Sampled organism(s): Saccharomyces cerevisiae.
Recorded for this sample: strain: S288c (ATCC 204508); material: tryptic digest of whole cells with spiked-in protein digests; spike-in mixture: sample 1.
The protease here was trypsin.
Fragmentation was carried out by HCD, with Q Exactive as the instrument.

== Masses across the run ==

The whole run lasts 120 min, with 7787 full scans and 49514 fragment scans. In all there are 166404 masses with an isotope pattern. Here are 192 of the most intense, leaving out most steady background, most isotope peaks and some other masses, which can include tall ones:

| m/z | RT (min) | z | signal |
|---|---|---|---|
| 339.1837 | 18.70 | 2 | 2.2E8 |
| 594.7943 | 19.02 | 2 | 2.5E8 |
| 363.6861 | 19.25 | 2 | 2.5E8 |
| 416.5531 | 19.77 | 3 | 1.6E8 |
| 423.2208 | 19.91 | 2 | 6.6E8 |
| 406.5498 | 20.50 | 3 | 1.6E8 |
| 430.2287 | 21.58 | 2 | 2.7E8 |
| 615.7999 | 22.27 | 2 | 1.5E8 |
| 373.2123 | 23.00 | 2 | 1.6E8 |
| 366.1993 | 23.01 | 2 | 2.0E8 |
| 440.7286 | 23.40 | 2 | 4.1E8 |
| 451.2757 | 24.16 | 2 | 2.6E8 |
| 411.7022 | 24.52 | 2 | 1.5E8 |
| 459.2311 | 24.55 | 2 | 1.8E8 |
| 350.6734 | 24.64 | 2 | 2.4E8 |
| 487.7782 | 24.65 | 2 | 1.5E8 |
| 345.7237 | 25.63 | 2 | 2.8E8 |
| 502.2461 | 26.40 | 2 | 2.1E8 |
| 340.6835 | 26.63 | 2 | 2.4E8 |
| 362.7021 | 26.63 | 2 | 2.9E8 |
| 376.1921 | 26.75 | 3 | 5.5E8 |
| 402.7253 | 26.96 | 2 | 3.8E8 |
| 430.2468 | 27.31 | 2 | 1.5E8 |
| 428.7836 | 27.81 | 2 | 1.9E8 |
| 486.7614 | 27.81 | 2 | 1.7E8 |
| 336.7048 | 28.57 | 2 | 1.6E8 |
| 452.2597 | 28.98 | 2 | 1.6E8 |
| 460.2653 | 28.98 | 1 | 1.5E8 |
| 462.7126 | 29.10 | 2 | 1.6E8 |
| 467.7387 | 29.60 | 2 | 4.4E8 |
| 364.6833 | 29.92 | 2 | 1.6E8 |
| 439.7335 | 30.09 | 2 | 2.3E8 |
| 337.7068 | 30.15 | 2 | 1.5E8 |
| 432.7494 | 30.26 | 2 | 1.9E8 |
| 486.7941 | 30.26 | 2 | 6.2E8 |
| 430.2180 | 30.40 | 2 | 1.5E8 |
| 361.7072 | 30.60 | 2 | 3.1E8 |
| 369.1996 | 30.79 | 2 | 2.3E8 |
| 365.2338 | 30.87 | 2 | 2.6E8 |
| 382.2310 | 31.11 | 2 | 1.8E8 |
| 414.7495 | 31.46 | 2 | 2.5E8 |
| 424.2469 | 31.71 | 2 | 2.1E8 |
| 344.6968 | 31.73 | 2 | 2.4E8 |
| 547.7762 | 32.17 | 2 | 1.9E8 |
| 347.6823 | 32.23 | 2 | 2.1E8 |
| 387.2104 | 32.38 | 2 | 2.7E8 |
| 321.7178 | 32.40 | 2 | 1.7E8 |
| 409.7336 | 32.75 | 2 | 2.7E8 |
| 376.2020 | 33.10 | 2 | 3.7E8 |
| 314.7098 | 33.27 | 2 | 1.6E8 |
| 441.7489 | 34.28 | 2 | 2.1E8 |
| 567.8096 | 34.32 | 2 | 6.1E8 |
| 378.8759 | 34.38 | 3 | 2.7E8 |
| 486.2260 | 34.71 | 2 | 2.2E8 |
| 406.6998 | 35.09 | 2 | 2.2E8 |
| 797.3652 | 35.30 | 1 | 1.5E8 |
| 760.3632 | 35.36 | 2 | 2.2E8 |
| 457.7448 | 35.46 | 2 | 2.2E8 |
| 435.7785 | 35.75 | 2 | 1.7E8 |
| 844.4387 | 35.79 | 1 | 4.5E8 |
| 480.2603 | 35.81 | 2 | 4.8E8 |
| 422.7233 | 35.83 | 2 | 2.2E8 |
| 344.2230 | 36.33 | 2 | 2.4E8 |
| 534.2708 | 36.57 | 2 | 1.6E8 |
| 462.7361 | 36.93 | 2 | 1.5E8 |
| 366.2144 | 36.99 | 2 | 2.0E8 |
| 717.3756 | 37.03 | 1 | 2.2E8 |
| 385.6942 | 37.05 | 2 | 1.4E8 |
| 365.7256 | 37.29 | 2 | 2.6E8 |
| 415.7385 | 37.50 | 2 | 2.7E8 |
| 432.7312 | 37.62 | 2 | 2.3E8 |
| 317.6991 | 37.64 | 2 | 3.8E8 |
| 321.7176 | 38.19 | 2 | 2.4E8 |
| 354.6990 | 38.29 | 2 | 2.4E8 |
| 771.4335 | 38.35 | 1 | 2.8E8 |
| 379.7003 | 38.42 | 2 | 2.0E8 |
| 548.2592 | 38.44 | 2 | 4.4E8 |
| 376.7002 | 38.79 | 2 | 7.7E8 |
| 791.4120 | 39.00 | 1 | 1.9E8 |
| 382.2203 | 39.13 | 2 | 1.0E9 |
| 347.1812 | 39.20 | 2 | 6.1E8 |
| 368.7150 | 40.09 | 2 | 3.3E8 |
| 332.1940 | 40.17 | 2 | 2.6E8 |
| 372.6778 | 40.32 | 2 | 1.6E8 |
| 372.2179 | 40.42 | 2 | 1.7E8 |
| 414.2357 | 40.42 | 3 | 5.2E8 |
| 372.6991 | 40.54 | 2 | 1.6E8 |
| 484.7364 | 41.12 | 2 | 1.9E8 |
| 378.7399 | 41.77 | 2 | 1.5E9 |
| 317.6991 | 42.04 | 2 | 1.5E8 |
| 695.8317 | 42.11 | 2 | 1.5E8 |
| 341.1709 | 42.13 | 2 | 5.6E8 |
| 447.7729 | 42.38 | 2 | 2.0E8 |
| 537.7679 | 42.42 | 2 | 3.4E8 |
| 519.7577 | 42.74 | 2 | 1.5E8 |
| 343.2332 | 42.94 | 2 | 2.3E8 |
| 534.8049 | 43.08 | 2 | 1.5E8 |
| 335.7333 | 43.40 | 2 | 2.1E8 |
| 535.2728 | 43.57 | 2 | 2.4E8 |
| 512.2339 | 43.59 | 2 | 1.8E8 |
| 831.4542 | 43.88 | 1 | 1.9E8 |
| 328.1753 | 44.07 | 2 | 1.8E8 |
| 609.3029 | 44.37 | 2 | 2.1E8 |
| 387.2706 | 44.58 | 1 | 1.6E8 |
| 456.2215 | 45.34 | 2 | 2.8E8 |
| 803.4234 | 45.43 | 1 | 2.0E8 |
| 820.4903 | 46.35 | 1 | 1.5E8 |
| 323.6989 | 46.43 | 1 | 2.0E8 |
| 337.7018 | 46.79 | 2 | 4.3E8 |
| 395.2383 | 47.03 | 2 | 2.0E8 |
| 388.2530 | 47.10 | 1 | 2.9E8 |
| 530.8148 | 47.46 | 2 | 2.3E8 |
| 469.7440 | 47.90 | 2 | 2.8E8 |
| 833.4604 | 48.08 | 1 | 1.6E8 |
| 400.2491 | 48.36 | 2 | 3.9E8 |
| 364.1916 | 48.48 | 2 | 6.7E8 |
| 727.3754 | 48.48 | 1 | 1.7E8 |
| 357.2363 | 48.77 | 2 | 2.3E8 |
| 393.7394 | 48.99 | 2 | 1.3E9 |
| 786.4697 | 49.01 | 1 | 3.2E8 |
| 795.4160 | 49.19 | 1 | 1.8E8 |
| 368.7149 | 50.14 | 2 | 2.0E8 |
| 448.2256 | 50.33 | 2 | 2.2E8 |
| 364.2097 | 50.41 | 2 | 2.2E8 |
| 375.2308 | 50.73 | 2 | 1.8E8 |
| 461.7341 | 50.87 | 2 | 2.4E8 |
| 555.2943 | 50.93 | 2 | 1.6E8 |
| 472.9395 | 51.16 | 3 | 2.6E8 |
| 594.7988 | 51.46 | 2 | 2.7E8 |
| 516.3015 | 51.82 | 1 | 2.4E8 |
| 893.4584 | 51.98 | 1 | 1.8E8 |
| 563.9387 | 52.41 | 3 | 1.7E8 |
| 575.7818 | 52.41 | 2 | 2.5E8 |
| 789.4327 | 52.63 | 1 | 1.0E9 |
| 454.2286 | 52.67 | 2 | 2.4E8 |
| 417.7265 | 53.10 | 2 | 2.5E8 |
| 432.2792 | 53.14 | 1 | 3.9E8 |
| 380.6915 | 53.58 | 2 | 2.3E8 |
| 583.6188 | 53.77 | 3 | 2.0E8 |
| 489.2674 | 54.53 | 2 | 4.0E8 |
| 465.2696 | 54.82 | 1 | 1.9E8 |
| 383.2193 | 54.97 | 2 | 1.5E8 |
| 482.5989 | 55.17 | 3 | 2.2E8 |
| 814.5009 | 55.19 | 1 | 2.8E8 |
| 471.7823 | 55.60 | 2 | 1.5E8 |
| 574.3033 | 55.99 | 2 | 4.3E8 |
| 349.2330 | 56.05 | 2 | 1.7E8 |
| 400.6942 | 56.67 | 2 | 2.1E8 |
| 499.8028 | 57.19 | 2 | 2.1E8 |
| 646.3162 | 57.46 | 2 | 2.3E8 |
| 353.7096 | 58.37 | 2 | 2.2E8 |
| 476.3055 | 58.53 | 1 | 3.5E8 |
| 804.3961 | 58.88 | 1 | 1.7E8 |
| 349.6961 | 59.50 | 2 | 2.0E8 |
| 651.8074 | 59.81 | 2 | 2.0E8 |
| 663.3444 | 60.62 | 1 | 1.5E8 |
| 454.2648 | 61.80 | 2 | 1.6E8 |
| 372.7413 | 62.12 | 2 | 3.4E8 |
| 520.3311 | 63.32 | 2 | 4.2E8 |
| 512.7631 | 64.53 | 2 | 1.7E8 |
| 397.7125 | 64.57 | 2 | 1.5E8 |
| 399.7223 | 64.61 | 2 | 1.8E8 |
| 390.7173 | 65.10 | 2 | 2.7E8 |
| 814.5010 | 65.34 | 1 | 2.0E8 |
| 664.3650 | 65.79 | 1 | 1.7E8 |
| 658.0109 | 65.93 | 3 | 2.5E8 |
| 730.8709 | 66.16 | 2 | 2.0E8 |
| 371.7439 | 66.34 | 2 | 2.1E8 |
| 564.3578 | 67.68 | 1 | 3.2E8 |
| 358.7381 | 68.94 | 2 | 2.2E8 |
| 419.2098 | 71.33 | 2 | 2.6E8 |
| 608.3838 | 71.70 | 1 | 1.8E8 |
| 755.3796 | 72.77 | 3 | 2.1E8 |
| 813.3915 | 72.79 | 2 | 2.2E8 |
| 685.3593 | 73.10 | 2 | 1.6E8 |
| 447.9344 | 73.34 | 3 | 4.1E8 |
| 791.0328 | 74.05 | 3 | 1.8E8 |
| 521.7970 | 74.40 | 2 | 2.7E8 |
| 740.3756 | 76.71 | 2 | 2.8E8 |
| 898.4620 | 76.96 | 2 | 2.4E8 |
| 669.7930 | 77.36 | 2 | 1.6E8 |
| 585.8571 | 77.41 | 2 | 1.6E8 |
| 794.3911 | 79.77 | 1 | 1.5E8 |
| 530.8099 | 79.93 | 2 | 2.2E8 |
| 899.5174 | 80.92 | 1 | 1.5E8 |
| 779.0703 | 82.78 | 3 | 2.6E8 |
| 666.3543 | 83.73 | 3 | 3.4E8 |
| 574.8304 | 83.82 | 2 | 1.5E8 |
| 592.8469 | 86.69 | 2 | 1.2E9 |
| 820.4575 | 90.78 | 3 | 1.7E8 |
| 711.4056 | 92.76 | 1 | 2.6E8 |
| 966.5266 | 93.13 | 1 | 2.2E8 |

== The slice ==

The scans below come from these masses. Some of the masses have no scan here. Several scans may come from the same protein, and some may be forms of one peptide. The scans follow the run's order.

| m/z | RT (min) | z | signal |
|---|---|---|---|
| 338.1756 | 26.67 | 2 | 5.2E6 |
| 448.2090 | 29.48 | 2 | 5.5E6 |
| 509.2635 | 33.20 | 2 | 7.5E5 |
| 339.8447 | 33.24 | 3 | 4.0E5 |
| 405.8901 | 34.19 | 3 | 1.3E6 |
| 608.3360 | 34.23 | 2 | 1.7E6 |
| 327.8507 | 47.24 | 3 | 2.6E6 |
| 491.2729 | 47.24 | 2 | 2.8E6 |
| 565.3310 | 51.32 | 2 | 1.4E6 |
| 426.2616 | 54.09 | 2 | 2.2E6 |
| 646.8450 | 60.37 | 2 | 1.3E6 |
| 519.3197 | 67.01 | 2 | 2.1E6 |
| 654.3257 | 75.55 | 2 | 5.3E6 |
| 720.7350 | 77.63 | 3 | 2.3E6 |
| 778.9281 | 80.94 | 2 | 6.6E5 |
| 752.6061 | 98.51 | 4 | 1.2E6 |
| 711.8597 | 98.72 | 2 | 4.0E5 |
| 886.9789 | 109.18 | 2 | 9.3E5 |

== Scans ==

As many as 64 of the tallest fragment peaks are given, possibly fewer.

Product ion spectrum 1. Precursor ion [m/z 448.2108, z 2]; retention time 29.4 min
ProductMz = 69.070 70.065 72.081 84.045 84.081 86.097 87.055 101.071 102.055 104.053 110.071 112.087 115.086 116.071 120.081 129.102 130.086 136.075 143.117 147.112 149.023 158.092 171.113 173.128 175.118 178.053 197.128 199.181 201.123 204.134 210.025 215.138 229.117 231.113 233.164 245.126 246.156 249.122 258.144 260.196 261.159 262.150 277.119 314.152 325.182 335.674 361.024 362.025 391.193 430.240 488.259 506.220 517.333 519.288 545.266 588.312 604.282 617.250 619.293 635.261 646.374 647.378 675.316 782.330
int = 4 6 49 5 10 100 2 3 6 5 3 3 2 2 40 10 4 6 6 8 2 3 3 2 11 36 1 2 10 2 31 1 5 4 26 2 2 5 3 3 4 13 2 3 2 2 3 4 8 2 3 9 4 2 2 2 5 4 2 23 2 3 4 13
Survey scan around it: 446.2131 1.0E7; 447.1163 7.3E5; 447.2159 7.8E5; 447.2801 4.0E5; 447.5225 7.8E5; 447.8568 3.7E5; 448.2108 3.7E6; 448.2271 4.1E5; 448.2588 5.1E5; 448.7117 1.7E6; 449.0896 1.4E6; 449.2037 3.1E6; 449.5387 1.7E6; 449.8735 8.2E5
Rank 1: IFEDESR
Estimated confidence: 99%
From: D-aminoacyl-tRNA deacylase (DTD1, Q07648)
Fragment assignments: 86.097 Imm-L/I | 120.081 Imm-F | 233.164 a2 | 635.261 y5 | 782.330 y6 | 262.150 y2 | 175.118 y1 | 506.220 y4 | 391.193 y3 | 102.055 Imm-E | 249.122 int. FE-CO | 84.045 Imm-E-H2O | 261.159 b2 | 617.250 y5-H2O | 158.092 y1-NH3 | 112.087 Imm-R-NH3 | 277.119 int. FE | 245.126 y2-NH3

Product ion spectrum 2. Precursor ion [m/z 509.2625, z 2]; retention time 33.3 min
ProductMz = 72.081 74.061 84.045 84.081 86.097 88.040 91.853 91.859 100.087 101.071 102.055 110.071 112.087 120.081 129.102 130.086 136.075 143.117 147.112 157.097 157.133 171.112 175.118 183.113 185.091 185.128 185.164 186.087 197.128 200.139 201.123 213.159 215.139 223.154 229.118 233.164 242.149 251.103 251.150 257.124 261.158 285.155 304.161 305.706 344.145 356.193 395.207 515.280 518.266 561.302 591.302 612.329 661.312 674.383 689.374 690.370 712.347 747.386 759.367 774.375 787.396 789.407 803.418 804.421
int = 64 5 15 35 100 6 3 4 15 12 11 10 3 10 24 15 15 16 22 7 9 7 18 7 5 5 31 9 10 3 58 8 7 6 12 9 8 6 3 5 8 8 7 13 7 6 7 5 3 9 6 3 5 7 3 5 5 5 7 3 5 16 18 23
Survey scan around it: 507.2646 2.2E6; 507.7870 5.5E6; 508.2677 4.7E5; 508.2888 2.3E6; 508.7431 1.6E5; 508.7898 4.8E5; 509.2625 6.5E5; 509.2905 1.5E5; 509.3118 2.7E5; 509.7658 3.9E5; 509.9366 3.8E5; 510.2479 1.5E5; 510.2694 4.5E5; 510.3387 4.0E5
Rank 1: DLDIEERK
Estimated confidence: 95%
From: Coupling of ubiquitin conjugation to ER degradation protein 1 (CUE1, P38428)
Fragment assignments: 86.097 Imm-L/I | 201.123 a2 | 84.081 Imm-K-NH3 | 129.102 y1-H2O | 147.112 y1 | 789.407 y6 | 130.086 y1-NH3 | 84.045 Imm-E-H2O | 229.118 b2 | 102.055 Imm-E | 561.302 y4 | 344.145 b3 | 395.207 y6++ | 674.383 y5 | 88.040 a1 | 112.087 Imm-R-NH3

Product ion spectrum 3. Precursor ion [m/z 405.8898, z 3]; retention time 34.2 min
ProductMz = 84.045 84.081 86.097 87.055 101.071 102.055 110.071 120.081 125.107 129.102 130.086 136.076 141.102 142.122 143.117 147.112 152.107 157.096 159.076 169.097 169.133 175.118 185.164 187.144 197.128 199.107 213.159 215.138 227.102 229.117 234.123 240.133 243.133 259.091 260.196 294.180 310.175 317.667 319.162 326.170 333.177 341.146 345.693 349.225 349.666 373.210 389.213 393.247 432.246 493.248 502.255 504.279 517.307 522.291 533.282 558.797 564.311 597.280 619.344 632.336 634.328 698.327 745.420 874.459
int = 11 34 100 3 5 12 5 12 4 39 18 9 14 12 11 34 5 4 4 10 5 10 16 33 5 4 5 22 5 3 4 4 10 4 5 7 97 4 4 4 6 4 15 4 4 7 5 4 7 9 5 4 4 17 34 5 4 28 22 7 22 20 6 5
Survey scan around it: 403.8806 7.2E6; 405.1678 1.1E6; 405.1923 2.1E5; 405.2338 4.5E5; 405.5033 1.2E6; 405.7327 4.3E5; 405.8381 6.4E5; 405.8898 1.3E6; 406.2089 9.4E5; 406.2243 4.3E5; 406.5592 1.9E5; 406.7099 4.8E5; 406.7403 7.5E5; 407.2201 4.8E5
Rank 1: VLEEIDKANGK
Estimated confidence: 99%
From: Heat shock protein 78, mitochondrial (HSP78, P33416)
Fragment assignments: 86.097 Imm-L/I | 129.102 y1-H2O | 84.081 Imm-K-NH3 | 147.112 y1 | 130.086 y1-NH3 | 185.164 a2 | 102.055 Imm-E | 84.045 Imm-E-H2O | 493.248 y9-H2O++ | 632.336 y6 | 373.210 y7++ | 745.420 y7 | 502.255 y9++ | 213.159 b2 | 558.797 y10++ | 389.213 y4 | 874.459 y8 | 517.307 y5 | 87.055 Imm-N

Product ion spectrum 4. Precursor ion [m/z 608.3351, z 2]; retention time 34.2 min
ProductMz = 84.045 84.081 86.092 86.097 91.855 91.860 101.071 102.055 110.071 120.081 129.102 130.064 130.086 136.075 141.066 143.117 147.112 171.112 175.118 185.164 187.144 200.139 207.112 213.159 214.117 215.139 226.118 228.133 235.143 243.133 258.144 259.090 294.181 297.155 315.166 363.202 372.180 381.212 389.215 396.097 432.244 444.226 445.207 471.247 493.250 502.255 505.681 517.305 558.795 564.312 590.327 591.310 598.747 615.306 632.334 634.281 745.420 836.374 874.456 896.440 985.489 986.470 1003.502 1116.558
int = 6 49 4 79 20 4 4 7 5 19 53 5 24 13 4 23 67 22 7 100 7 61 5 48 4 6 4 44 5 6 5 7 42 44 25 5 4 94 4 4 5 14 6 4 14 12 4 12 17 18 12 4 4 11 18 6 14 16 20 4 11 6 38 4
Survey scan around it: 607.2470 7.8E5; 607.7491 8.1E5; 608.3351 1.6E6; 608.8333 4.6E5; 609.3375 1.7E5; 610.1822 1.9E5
Same neutral mass as scan 3, at another charge and at about the same time. Shared peaks include scan 3's y1, y4, y5, y6, y7, y8, y9++ and y10++.
Rank 1: VLEEIDKANGK
Estimated confidence: 90%
From: Heat shock protein 78, mitochondrial (HSP78, P33416)
Fragment assignments: 185.164 a2 | 86.097 Imm-L/I | 147.112 y1 | 200.139 int. KA | 129.102 y1-H2O | 84.081 Imm-K-NH3 | 213.159 b2 | 1003.502 y9 | 315.166 int. DKA | 130.086 y1-NH3 | 874.456 y8 | 632.334 y6 | 558.795 y10++ | 745.420 y7 | 493.250 y9-H2O++ | 502.255 y9++ | 517.305 y5 | 985.489 y9-H2O | 615.306 y6-NH3 | 259.090 int. EE | 102.055 Imm-E | 84.045 Imm-E-H2O | 243.133 int. LE | 215.139 int. LE-CO | 986.470 y9-NH3 | 389.215 y4 | 471.247 b4

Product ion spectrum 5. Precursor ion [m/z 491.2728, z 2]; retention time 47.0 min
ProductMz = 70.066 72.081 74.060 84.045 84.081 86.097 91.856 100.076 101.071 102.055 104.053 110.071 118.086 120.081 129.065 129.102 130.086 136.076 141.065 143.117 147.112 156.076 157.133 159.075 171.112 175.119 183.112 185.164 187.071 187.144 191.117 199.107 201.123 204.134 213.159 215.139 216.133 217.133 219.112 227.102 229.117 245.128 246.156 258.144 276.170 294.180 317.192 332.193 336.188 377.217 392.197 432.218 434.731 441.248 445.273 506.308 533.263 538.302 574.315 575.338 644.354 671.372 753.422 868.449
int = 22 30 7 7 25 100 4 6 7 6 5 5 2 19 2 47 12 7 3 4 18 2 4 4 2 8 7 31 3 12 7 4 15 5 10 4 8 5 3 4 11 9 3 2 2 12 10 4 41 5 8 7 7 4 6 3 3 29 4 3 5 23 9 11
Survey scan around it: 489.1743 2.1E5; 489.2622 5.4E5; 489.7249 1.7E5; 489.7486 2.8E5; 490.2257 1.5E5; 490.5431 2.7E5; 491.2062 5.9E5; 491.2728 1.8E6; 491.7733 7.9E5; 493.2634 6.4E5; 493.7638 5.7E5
Rank 1: LDSKPFFK
Estimated confidence: 99%
From: Vacuolar transporter chaperone complex subunit 4 (VTC4, P47075)
Fragment assignments: 86.097 Imm-L/I | 129.102 y1-H2O | 538.302 y4 | 84.081 Imm-K-NH3 | 70.066 Imm-P | 120.081 Imm-F | 147.112 y1 | 201.123 a2 | 130.086 y1-NH3 | 294.180 y2 | 229.117 b2 | 868.449 y7 | 753.422 y6 | 392.197 int. PFF | 434.731 y7++ | 377.217 y6++ | 441.248 y3 | 276.170 y2-H2O

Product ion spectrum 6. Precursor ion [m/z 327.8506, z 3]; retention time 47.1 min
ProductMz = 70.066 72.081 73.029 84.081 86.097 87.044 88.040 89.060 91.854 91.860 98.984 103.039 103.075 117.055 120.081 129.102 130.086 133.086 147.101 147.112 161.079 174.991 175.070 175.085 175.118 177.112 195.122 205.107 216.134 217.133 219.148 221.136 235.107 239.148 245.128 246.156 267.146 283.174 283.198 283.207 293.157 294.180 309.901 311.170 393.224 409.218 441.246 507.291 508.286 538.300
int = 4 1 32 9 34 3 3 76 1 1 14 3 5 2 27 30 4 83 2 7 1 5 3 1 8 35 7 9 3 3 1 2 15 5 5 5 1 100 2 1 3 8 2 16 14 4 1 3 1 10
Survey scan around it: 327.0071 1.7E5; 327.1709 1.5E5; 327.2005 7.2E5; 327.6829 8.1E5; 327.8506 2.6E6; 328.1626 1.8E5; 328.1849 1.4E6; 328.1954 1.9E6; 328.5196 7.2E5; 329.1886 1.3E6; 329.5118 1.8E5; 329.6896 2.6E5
The same neutral mass as scan 5, at another charge and at about the same time. The peaks in common include that scan's y1, y2, y3 and y4.
Rank 1: LDSKPFFK
Estimated confidence: 98%
From: Vacuolar transporter chaperone complex subunit 4 (VTC4, P47075)
Fragment assignments: 86.097 Imm-L/I | 129.102 y1-H2O | 120.081 Imm-F | 538.300 y4 | 84.081 Imm-K-NH3 | 294.180 y2 | 147.112 y1 | 70.066 Imm-P | 130.086 y1-NH3 | 409.218 b7-H2O++ | 88.040 Imm-D | 441.246 y3

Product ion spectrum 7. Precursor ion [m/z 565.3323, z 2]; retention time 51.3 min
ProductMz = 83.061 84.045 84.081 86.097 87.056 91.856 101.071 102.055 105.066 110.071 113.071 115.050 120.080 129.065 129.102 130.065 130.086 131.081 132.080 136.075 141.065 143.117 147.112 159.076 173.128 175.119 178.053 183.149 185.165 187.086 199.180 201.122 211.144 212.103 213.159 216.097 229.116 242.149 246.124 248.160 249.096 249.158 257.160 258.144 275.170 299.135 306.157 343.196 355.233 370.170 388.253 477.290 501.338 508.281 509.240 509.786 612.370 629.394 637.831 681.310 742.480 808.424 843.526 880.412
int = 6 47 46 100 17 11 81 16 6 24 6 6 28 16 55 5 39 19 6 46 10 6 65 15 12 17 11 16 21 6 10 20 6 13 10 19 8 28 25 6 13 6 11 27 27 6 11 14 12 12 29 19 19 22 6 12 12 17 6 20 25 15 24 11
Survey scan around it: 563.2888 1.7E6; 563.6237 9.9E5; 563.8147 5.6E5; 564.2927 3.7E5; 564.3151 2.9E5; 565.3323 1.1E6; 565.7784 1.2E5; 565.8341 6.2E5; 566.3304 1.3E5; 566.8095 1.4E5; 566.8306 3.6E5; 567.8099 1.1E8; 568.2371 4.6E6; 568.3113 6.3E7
Rank 1: ASQTLQIIQK
Estimated confidence: 99%
From: Protein transport protein SEC39 (SEC39, Q12745)
Fragment assignments: 86.097 Imm-L/I | 101.071 Imm-Q | 147.112 y1 | 129.102 y1-H2O | 84.045 Imm-Q-NH3 | 84.081 Imm-K-NH3 | 130.086 y1-NH3 | 388.253 y3 | 275.170 y2 | 258.144 y2-NH3 | 742.480 y6 | 843.526 y7 | 477.290 y8-H2O++ | 501.338 y4 | 131.081 a2 | 629.394 y5 | 159.076 b2 | 343.196 int. QTL | 370.170 b4-H2O | 612.370 y5-NH3 | 355.233 int. LQI | 257.160 y2-H2O | 141.065 b2-H2O

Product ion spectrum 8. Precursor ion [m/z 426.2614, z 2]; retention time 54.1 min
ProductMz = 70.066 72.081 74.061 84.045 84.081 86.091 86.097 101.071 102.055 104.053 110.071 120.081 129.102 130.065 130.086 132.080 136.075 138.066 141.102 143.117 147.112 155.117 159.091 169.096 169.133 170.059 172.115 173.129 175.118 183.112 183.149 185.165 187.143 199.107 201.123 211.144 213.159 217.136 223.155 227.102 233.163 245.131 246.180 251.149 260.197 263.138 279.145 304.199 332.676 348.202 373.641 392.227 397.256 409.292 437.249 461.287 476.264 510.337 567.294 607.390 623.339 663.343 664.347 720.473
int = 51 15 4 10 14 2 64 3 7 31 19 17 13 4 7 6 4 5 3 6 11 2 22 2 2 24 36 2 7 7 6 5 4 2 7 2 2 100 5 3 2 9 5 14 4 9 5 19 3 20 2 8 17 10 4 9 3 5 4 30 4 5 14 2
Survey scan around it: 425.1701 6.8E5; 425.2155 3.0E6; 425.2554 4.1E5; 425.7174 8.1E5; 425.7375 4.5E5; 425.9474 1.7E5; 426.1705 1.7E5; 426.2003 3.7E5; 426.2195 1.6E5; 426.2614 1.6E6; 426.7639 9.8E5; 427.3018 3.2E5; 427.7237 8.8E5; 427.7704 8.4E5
Rank 1: MLPIHIK
Estimated confidence: 99%
From: Probable 1,3-beta-glucanosyltransferase GAS3 (GAS3, Q03655)
Fragment assignments: 217.136 a2 | 86.097 Imm-L/I | 70.066 Imm-P | 104.053 Imm-M | 607.390 y5 | 348.202 int. PIH | 304.199 y5++ | 110.071 Imm-H | 397.256 y3 | 84.081 Imm-K-NH3 | 251.149 int. IH | 129.102 y1-H2O | 147.112 y1 | 245.131 b2 | 461.287 int. LPIH | 130.086 y1-NH3 | 183.149 int. LP-CO | 510.337 y4 | 223.155 int. IH-CO | 260.197 y2 | 211.144 int. LP | 720.473 y6

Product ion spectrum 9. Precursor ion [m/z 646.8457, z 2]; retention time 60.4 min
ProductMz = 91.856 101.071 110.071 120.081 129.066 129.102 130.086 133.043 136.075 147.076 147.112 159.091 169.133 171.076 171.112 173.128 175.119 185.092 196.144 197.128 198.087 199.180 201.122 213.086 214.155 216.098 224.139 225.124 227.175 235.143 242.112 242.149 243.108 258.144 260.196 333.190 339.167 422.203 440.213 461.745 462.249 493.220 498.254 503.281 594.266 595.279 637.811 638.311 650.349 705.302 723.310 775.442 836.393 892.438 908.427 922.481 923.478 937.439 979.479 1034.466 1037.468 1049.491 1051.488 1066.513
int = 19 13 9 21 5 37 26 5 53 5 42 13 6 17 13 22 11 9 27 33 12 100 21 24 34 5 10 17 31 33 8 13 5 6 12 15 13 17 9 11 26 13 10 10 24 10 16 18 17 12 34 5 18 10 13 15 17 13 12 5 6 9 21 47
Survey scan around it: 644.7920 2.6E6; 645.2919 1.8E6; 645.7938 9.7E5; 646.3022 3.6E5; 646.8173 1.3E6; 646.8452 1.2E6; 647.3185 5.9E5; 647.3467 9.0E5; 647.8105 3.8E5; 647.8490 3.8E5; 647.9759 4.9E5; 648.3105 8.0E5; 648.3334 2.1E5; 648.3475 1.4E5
Rank 1: LLSSNQFNEIK
Estimated confidence: 99%
From: Glycerophosphocholine phosphodiesterase GDE1 (GDE1, Q02979)
Fragment assignments: 199.180 a2 | 1066.513 y9 | 147.112 y1 | 129.102 y1-H2O | 227.175 b2 | 130.086 y1-NH3 | 120.081 Imm-F | 650.349 y5 | 101.071 Imm-Q | 979.479 y8 | 260.196 y2 | 503.281 y4 | 498.254 b5-NH3 | 1049.491 y9-NH3

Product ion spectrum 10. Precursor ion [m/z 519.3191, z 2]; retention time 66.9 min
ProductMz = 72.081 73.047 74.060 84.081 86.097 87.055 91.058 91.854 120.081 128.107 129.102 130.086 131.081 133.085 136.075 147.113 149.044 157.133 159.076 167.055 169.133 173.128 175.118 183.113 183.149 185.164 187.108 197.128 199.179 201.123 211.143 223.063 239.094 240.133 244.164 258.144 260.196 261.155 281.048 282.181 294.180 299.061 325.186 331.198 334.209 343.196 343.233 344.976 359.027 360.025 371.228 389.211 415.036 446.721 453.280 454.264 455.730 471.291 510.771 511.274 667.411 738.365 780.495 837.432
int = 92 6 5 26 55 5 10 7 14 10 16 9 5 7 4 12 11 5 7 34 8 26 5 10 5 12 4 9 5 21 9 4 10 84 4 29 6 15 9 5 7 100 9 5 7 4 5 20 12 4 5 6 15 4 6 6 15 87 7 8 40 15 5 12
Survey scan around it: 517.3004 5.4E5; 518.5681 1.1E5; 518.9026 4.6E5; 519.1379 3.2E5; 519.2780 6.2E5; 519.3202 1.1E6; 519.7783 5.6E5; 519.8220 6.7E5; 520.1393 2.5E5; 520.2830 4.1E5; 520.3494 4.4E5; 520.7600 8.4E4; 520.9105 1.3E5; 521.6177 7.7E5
Rank 1: ASVIPVPLNK
Estimated confidence: 99%
From: Small ribosomal subunit protein uS7m (RSM7, P47150)
Fragment assignments: 72.081 Imm-V | 471.291 y4 | 240.133 b3-H2O | 86.097 Imm-L/I | 667.411 y6 | 258.144 b3 | 84.081 Imm-K-NH3 | 129.102 y1-H2O | 261.155 y2 | 147.113 y1 | 197.128 int. PV | 325.186 int. PLN | 130.086 y1-NH3 | 211.143 int. IP | 169.133 int. PV-CO | 294.180 int. PVP | 334.209 y6++ | 159.076 b2 | 454.264 y4-NH3 | 453.280 y4-H2O | 183.149 int. IP-CO | 371.228 b4 | 131.081 a2 | 780.495 y7 | 87.055 Imm-N | 343.233 a4 | 187.108 int. SV

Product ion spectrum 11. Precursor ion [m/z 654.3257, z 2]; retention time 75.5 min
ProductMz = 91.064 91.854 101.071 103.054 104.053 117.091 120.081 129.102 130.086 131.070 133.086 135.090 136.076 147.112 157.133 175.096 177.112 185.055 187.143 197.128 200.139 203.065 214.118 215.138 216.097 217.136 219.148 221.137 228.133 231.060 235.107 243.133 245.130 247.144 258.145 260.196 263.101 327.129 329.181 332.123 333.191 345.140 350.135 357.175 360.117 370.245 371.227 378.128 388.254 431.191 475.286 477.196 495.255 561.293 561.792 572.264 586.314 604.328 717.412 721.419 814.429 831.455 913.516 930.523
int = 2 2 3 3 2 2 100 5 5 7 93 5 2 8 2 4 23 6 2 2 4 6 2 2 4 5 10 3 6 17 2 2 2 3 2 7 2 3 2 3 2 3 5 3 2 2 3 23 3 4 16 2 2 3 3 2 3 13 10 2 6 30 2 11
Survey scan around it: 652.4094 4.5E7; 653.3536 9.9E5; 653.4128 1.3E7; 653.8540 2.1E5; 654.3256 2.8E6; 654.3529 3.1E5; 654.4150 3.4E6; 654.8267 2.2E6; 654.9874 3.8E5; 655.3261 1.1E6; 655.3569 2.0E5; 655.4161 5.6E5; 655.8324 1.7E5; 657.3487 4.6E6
Rank 1: DDFVNLESQLK
Estimated confidence: 99%
From: Probable 1,3-beta-glucanosyltransferase GAS3 (GAS3, Q03655)
Fragment assignments: 120.081 Imm-F | 831.455 y7 | 378.128 b3 | 231.060 b2 | 475.286 y4 | 604.328 y5 | 930.523 y8 | 219.148 int. FV-CO | 717.412 y6 | 147.112 y1 | 260.196 y2 | 228.133 int. NL | 203.065 a2 | 814.429 y7-NH3 | 129.102 y1-H2O | 130.086 y1-NH3 | 350.135 a3 | 216.097 int. SQ | 200.139 int. NL-CO | 357.175 int. NLE | 371.227 y3-NH3 | 586.314 y5-H2O | 327.129 int. ESQ-H2O | 247.144 int. FV | 101.071 Imm-Q | 388.254 y3 | 345.140 int. ESQ | 214.118 int. VN | 329.181 int. SQL | 243.133 int. LE | 370.245 y3-H2O | 477.196 b4 | 215.138 int. LE-CO | 360.117 b3-H2O | 235.107 int. DF-CO | 263.101 int. DF

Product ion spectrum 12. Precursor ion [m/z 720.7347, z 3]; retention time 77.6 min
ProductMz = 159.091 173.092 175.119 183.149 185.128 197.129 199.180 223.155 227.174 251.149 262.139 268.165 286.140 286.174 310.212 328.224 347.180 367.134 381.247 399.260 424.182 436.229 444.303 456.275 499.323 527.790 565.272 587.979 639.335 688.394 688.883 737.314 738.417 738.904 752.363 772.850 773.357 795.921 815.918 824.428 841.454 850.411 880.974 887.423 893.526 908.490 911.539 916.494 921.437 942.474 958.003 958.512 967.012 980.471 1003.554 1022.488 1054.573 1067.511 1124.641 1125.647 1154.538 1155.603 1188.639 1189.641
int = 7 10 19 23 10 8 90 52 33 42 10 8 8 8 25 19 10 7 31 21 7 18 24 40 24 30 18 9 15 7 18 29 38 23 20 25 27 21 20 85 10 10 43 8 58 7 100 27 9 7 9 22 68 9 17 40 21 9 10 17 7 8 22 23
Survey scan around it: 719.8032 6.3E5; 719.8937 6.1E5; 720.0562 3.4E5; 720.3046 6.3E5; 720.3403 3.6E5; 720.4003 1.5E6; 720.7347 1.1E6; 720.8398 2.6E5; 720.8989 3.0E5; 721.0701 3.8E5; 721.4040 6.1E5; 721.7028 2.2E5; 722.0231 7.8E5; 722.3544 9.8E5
Rank 1: LITAIGDVVNHDPVVGDRLR isolated at M+1
Estimated confidence: 99%
From: Glycogen phosphorylase, muscle form (PYGM, P00489, Oryctolagus cuniculus), a common contaminant
Fragment assignments: 911.539 y8 | 199.180 a2 | 824.428 y15++ | 967.012 y18++ | 893.526 y8-H2O | 880.974 y16++ | 456.275 y8++ | 738.417 y13++ | 227.174 b2 | 381.247 b4-H2O | 916.494 y17++ | 310.212 b3-H2O | 444.303 y3 | 958.512 y18-NH3++ | 399.260 b4 | 795.921 y14++ | 815.918 y15-NH3++ | 175.119 y1 | 328.224 b3 | 688.883 y12++ | 639.335 y11++ | 185.128 int. AI | 173.092 int. TA | 958.003 y18-H2O++ | 197.129 int. PV | 286.174 int. ITA | 286.140 int. IGD | 268.165 int. ITA-H2O | 367.134 int. NHD

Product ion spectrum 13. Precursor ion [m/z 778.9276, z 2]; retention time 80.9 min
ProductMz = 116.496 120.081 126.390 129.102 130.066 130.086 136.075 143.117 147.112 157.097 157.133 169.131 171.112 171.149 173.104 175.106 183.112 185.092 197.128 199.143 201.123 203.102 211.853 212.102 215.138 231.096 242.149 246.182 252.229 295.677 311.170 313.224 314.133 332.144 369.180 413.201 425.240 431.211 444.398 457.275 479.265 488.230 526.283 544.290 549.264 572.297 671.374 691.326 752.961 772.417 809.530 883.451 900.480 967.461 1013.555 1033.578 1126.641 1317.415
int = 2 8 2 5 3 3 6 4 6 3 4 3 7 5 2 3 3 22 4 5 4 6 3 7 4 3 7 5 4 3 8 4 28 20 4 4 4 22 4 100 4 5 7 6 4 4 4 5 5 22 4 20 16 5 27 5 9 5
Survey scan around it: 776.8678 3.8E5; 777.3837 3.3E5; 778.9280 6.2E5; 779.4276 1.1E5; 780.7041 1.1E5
Rank 1: TTEVLLQSLDPNVK
Estimated confidence: 99%
From: Glycerophosphocholine phosphodiesterase GDE1 (GDE1, Q02979)
Fragment assignments: 457.275 y4 | 314.133 b3-H2O | 1013.555 y9 | 431.211 b4 | 772.417 y7 | 185.092 b2-H2O | 883.451 y8-NH3 | 332.144 b3 | 900.480 y8 | 1126.641 y10 | 311.170 int. PNV | 242.149 int. LQ | 212.102 int. PN | 526.283 b5-H2O | 147.112 y1 | 203.102 b2 | 544.290 b5 | 246.182 y2 | 129.102 y1-H2O | 201.123 int. SL | 572.297 y5 | 413.201 b4-H2O | 183.112 int. SL-H2O | 175.106 a2 | 231.096 int. TE | 130.086 y1-NH3

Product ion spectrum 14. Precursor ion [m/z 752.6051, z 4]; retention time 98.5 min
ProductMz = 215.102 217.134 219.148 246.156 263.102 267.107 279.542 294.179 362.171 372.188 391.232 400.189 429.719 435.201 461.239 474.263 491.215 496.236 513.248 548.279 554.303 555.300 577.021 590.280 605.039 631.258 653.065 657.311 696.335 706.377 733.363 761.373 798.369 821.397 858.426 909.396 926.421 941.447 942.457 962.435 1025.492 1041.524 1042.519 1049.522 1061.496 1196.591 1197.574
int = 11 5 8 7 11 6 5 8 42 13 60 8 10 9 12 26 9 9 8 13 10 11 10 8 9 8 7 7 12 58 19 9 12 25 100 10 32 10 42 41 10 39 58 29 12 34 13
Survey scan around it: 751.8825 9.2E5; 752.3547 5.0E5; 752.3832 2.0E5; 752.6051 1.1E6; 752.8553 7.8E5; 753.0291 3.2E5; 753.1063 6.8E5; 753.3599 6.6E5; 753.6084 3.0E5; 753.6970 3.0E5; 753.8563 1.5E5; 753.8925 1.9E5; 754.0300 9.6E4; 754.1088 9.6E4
Rank 1: no confident match

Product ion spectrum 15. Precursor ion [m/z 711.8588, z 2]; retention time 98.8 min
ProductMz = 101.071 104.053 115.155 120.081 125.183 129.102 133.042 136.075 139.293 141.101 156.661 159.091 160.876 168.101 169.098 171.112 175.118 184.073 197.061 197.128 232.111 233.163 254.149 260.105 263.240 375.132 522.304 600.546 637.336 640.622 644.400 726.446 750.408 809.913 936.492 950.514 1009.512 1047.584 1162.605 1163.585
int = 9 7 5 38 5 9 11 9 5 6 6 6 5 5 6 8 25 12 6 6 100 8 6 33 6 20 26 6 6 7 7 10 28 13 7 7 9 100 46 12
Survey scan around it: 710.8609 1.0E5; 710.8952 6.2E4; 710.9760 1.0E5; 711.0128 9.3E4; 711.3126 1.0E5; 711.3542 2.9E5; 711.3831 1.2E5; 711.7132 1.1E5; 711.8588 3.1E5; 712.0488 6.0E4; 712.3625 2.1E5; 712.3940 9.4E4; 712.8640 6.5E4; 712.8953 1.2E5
Rank 1: C[Carbamidomethyl]VDPSLIDSFLR isolated at M+1
Estimated confidence: 99%
From: Mitochondrial intermembrane space cysteine motif-containing protein MIX23 (MIX23, P38162)
Fragment assignments: 232.111 a2 | 1047.584 y9 | 1162.605 y10 | 120.081 Imm-F | 260.105 b2 | 750.408 y6 | 522.304 y4 | 175.118 y1 | 375.132 b3 | 133.042 a1 | 950.514 y8 | 637.336 y5

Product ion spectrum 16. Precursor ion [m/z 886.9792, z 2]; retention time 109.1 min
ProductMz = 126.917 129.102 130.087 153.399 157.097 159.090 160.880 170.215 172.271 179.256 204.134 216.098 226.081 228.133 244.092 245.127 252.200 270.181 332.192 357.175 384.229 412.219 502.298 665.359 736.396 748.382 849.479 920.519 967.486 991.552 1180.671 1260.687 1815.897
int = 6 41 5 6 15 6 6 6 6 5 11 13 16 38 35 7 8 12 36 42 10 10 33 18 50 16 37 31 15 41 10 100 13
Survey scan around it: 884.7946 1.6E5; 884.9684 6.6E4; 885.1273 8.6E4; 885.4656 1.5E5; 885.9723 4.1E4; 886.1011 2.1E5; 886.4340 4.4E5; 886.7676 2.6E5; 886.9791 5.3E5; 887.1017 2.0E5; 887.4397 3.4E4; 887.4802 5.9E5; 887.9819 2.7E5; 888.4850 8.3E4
Rank 1: not identified

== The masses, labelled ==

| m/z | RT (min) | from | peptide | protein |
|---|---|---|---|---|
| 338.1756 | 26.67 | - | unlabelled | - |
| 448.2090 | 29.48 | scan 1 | IFEDESR | DTD1 |
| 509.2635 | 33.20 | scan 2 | DLDIEERK | CUE1 |
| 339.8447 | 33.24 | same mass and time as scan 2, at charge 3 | DLDIEERK | CUE1 |
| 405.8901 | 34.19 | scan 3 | VLEEIDKANGK | HSP78 |
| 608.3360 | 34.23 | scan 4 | VLEEIDKANGK | HSP78 |
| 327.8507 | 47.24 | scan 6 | LDSKPFFK | VTC4 |
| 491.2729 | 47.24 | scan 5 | LDSKPFFK | VTC4 |
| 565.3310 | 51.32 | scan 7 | ASQTLQIIQK | SEC39 |
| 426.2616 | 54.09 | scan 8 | MLPIHIK | GAS3 |
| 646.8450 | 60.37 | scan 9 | LLSSNQFNEIK | GDE1 |
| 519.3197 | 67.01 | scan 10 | ASVIPVPLNK | RSM7 |
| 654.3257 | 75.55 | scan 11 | DDFVNLESQLK | GAS3 |
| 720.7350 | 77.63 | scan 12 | LITAIGDVVNHDPVVGDRLR isolated at M+1 | PYGM of Oryctolagus cuniculus, a contaminant |
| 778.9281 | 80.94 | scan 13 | TTEVLLQSLDPNVK | GDE1 |
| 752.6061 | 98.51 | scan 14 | unlabelled | - |
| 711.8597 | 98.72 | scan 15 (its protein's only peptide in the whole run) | C[Carbamidomethyl]VDPSLIDSFLR isolated at M+1 | MIX23 (rests on one peptide) |
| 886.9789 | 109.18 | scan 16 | unlabelled | - |

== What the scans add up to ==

- Scans 8 and 11: 2 peptides of Probable 1,3-beta-glucanosyltransferase GAS3 (GAS3, Q03655). These scans cover residues 22-28 and 339-349 of its 524 residues.
- Scans 9 and 13: 2 peptides of Glycerophosphocholine phosphodiesterase GDE1 (GDE1, Q02979). These scans cover residues 109-119 and 488-501 of its 1223 residues.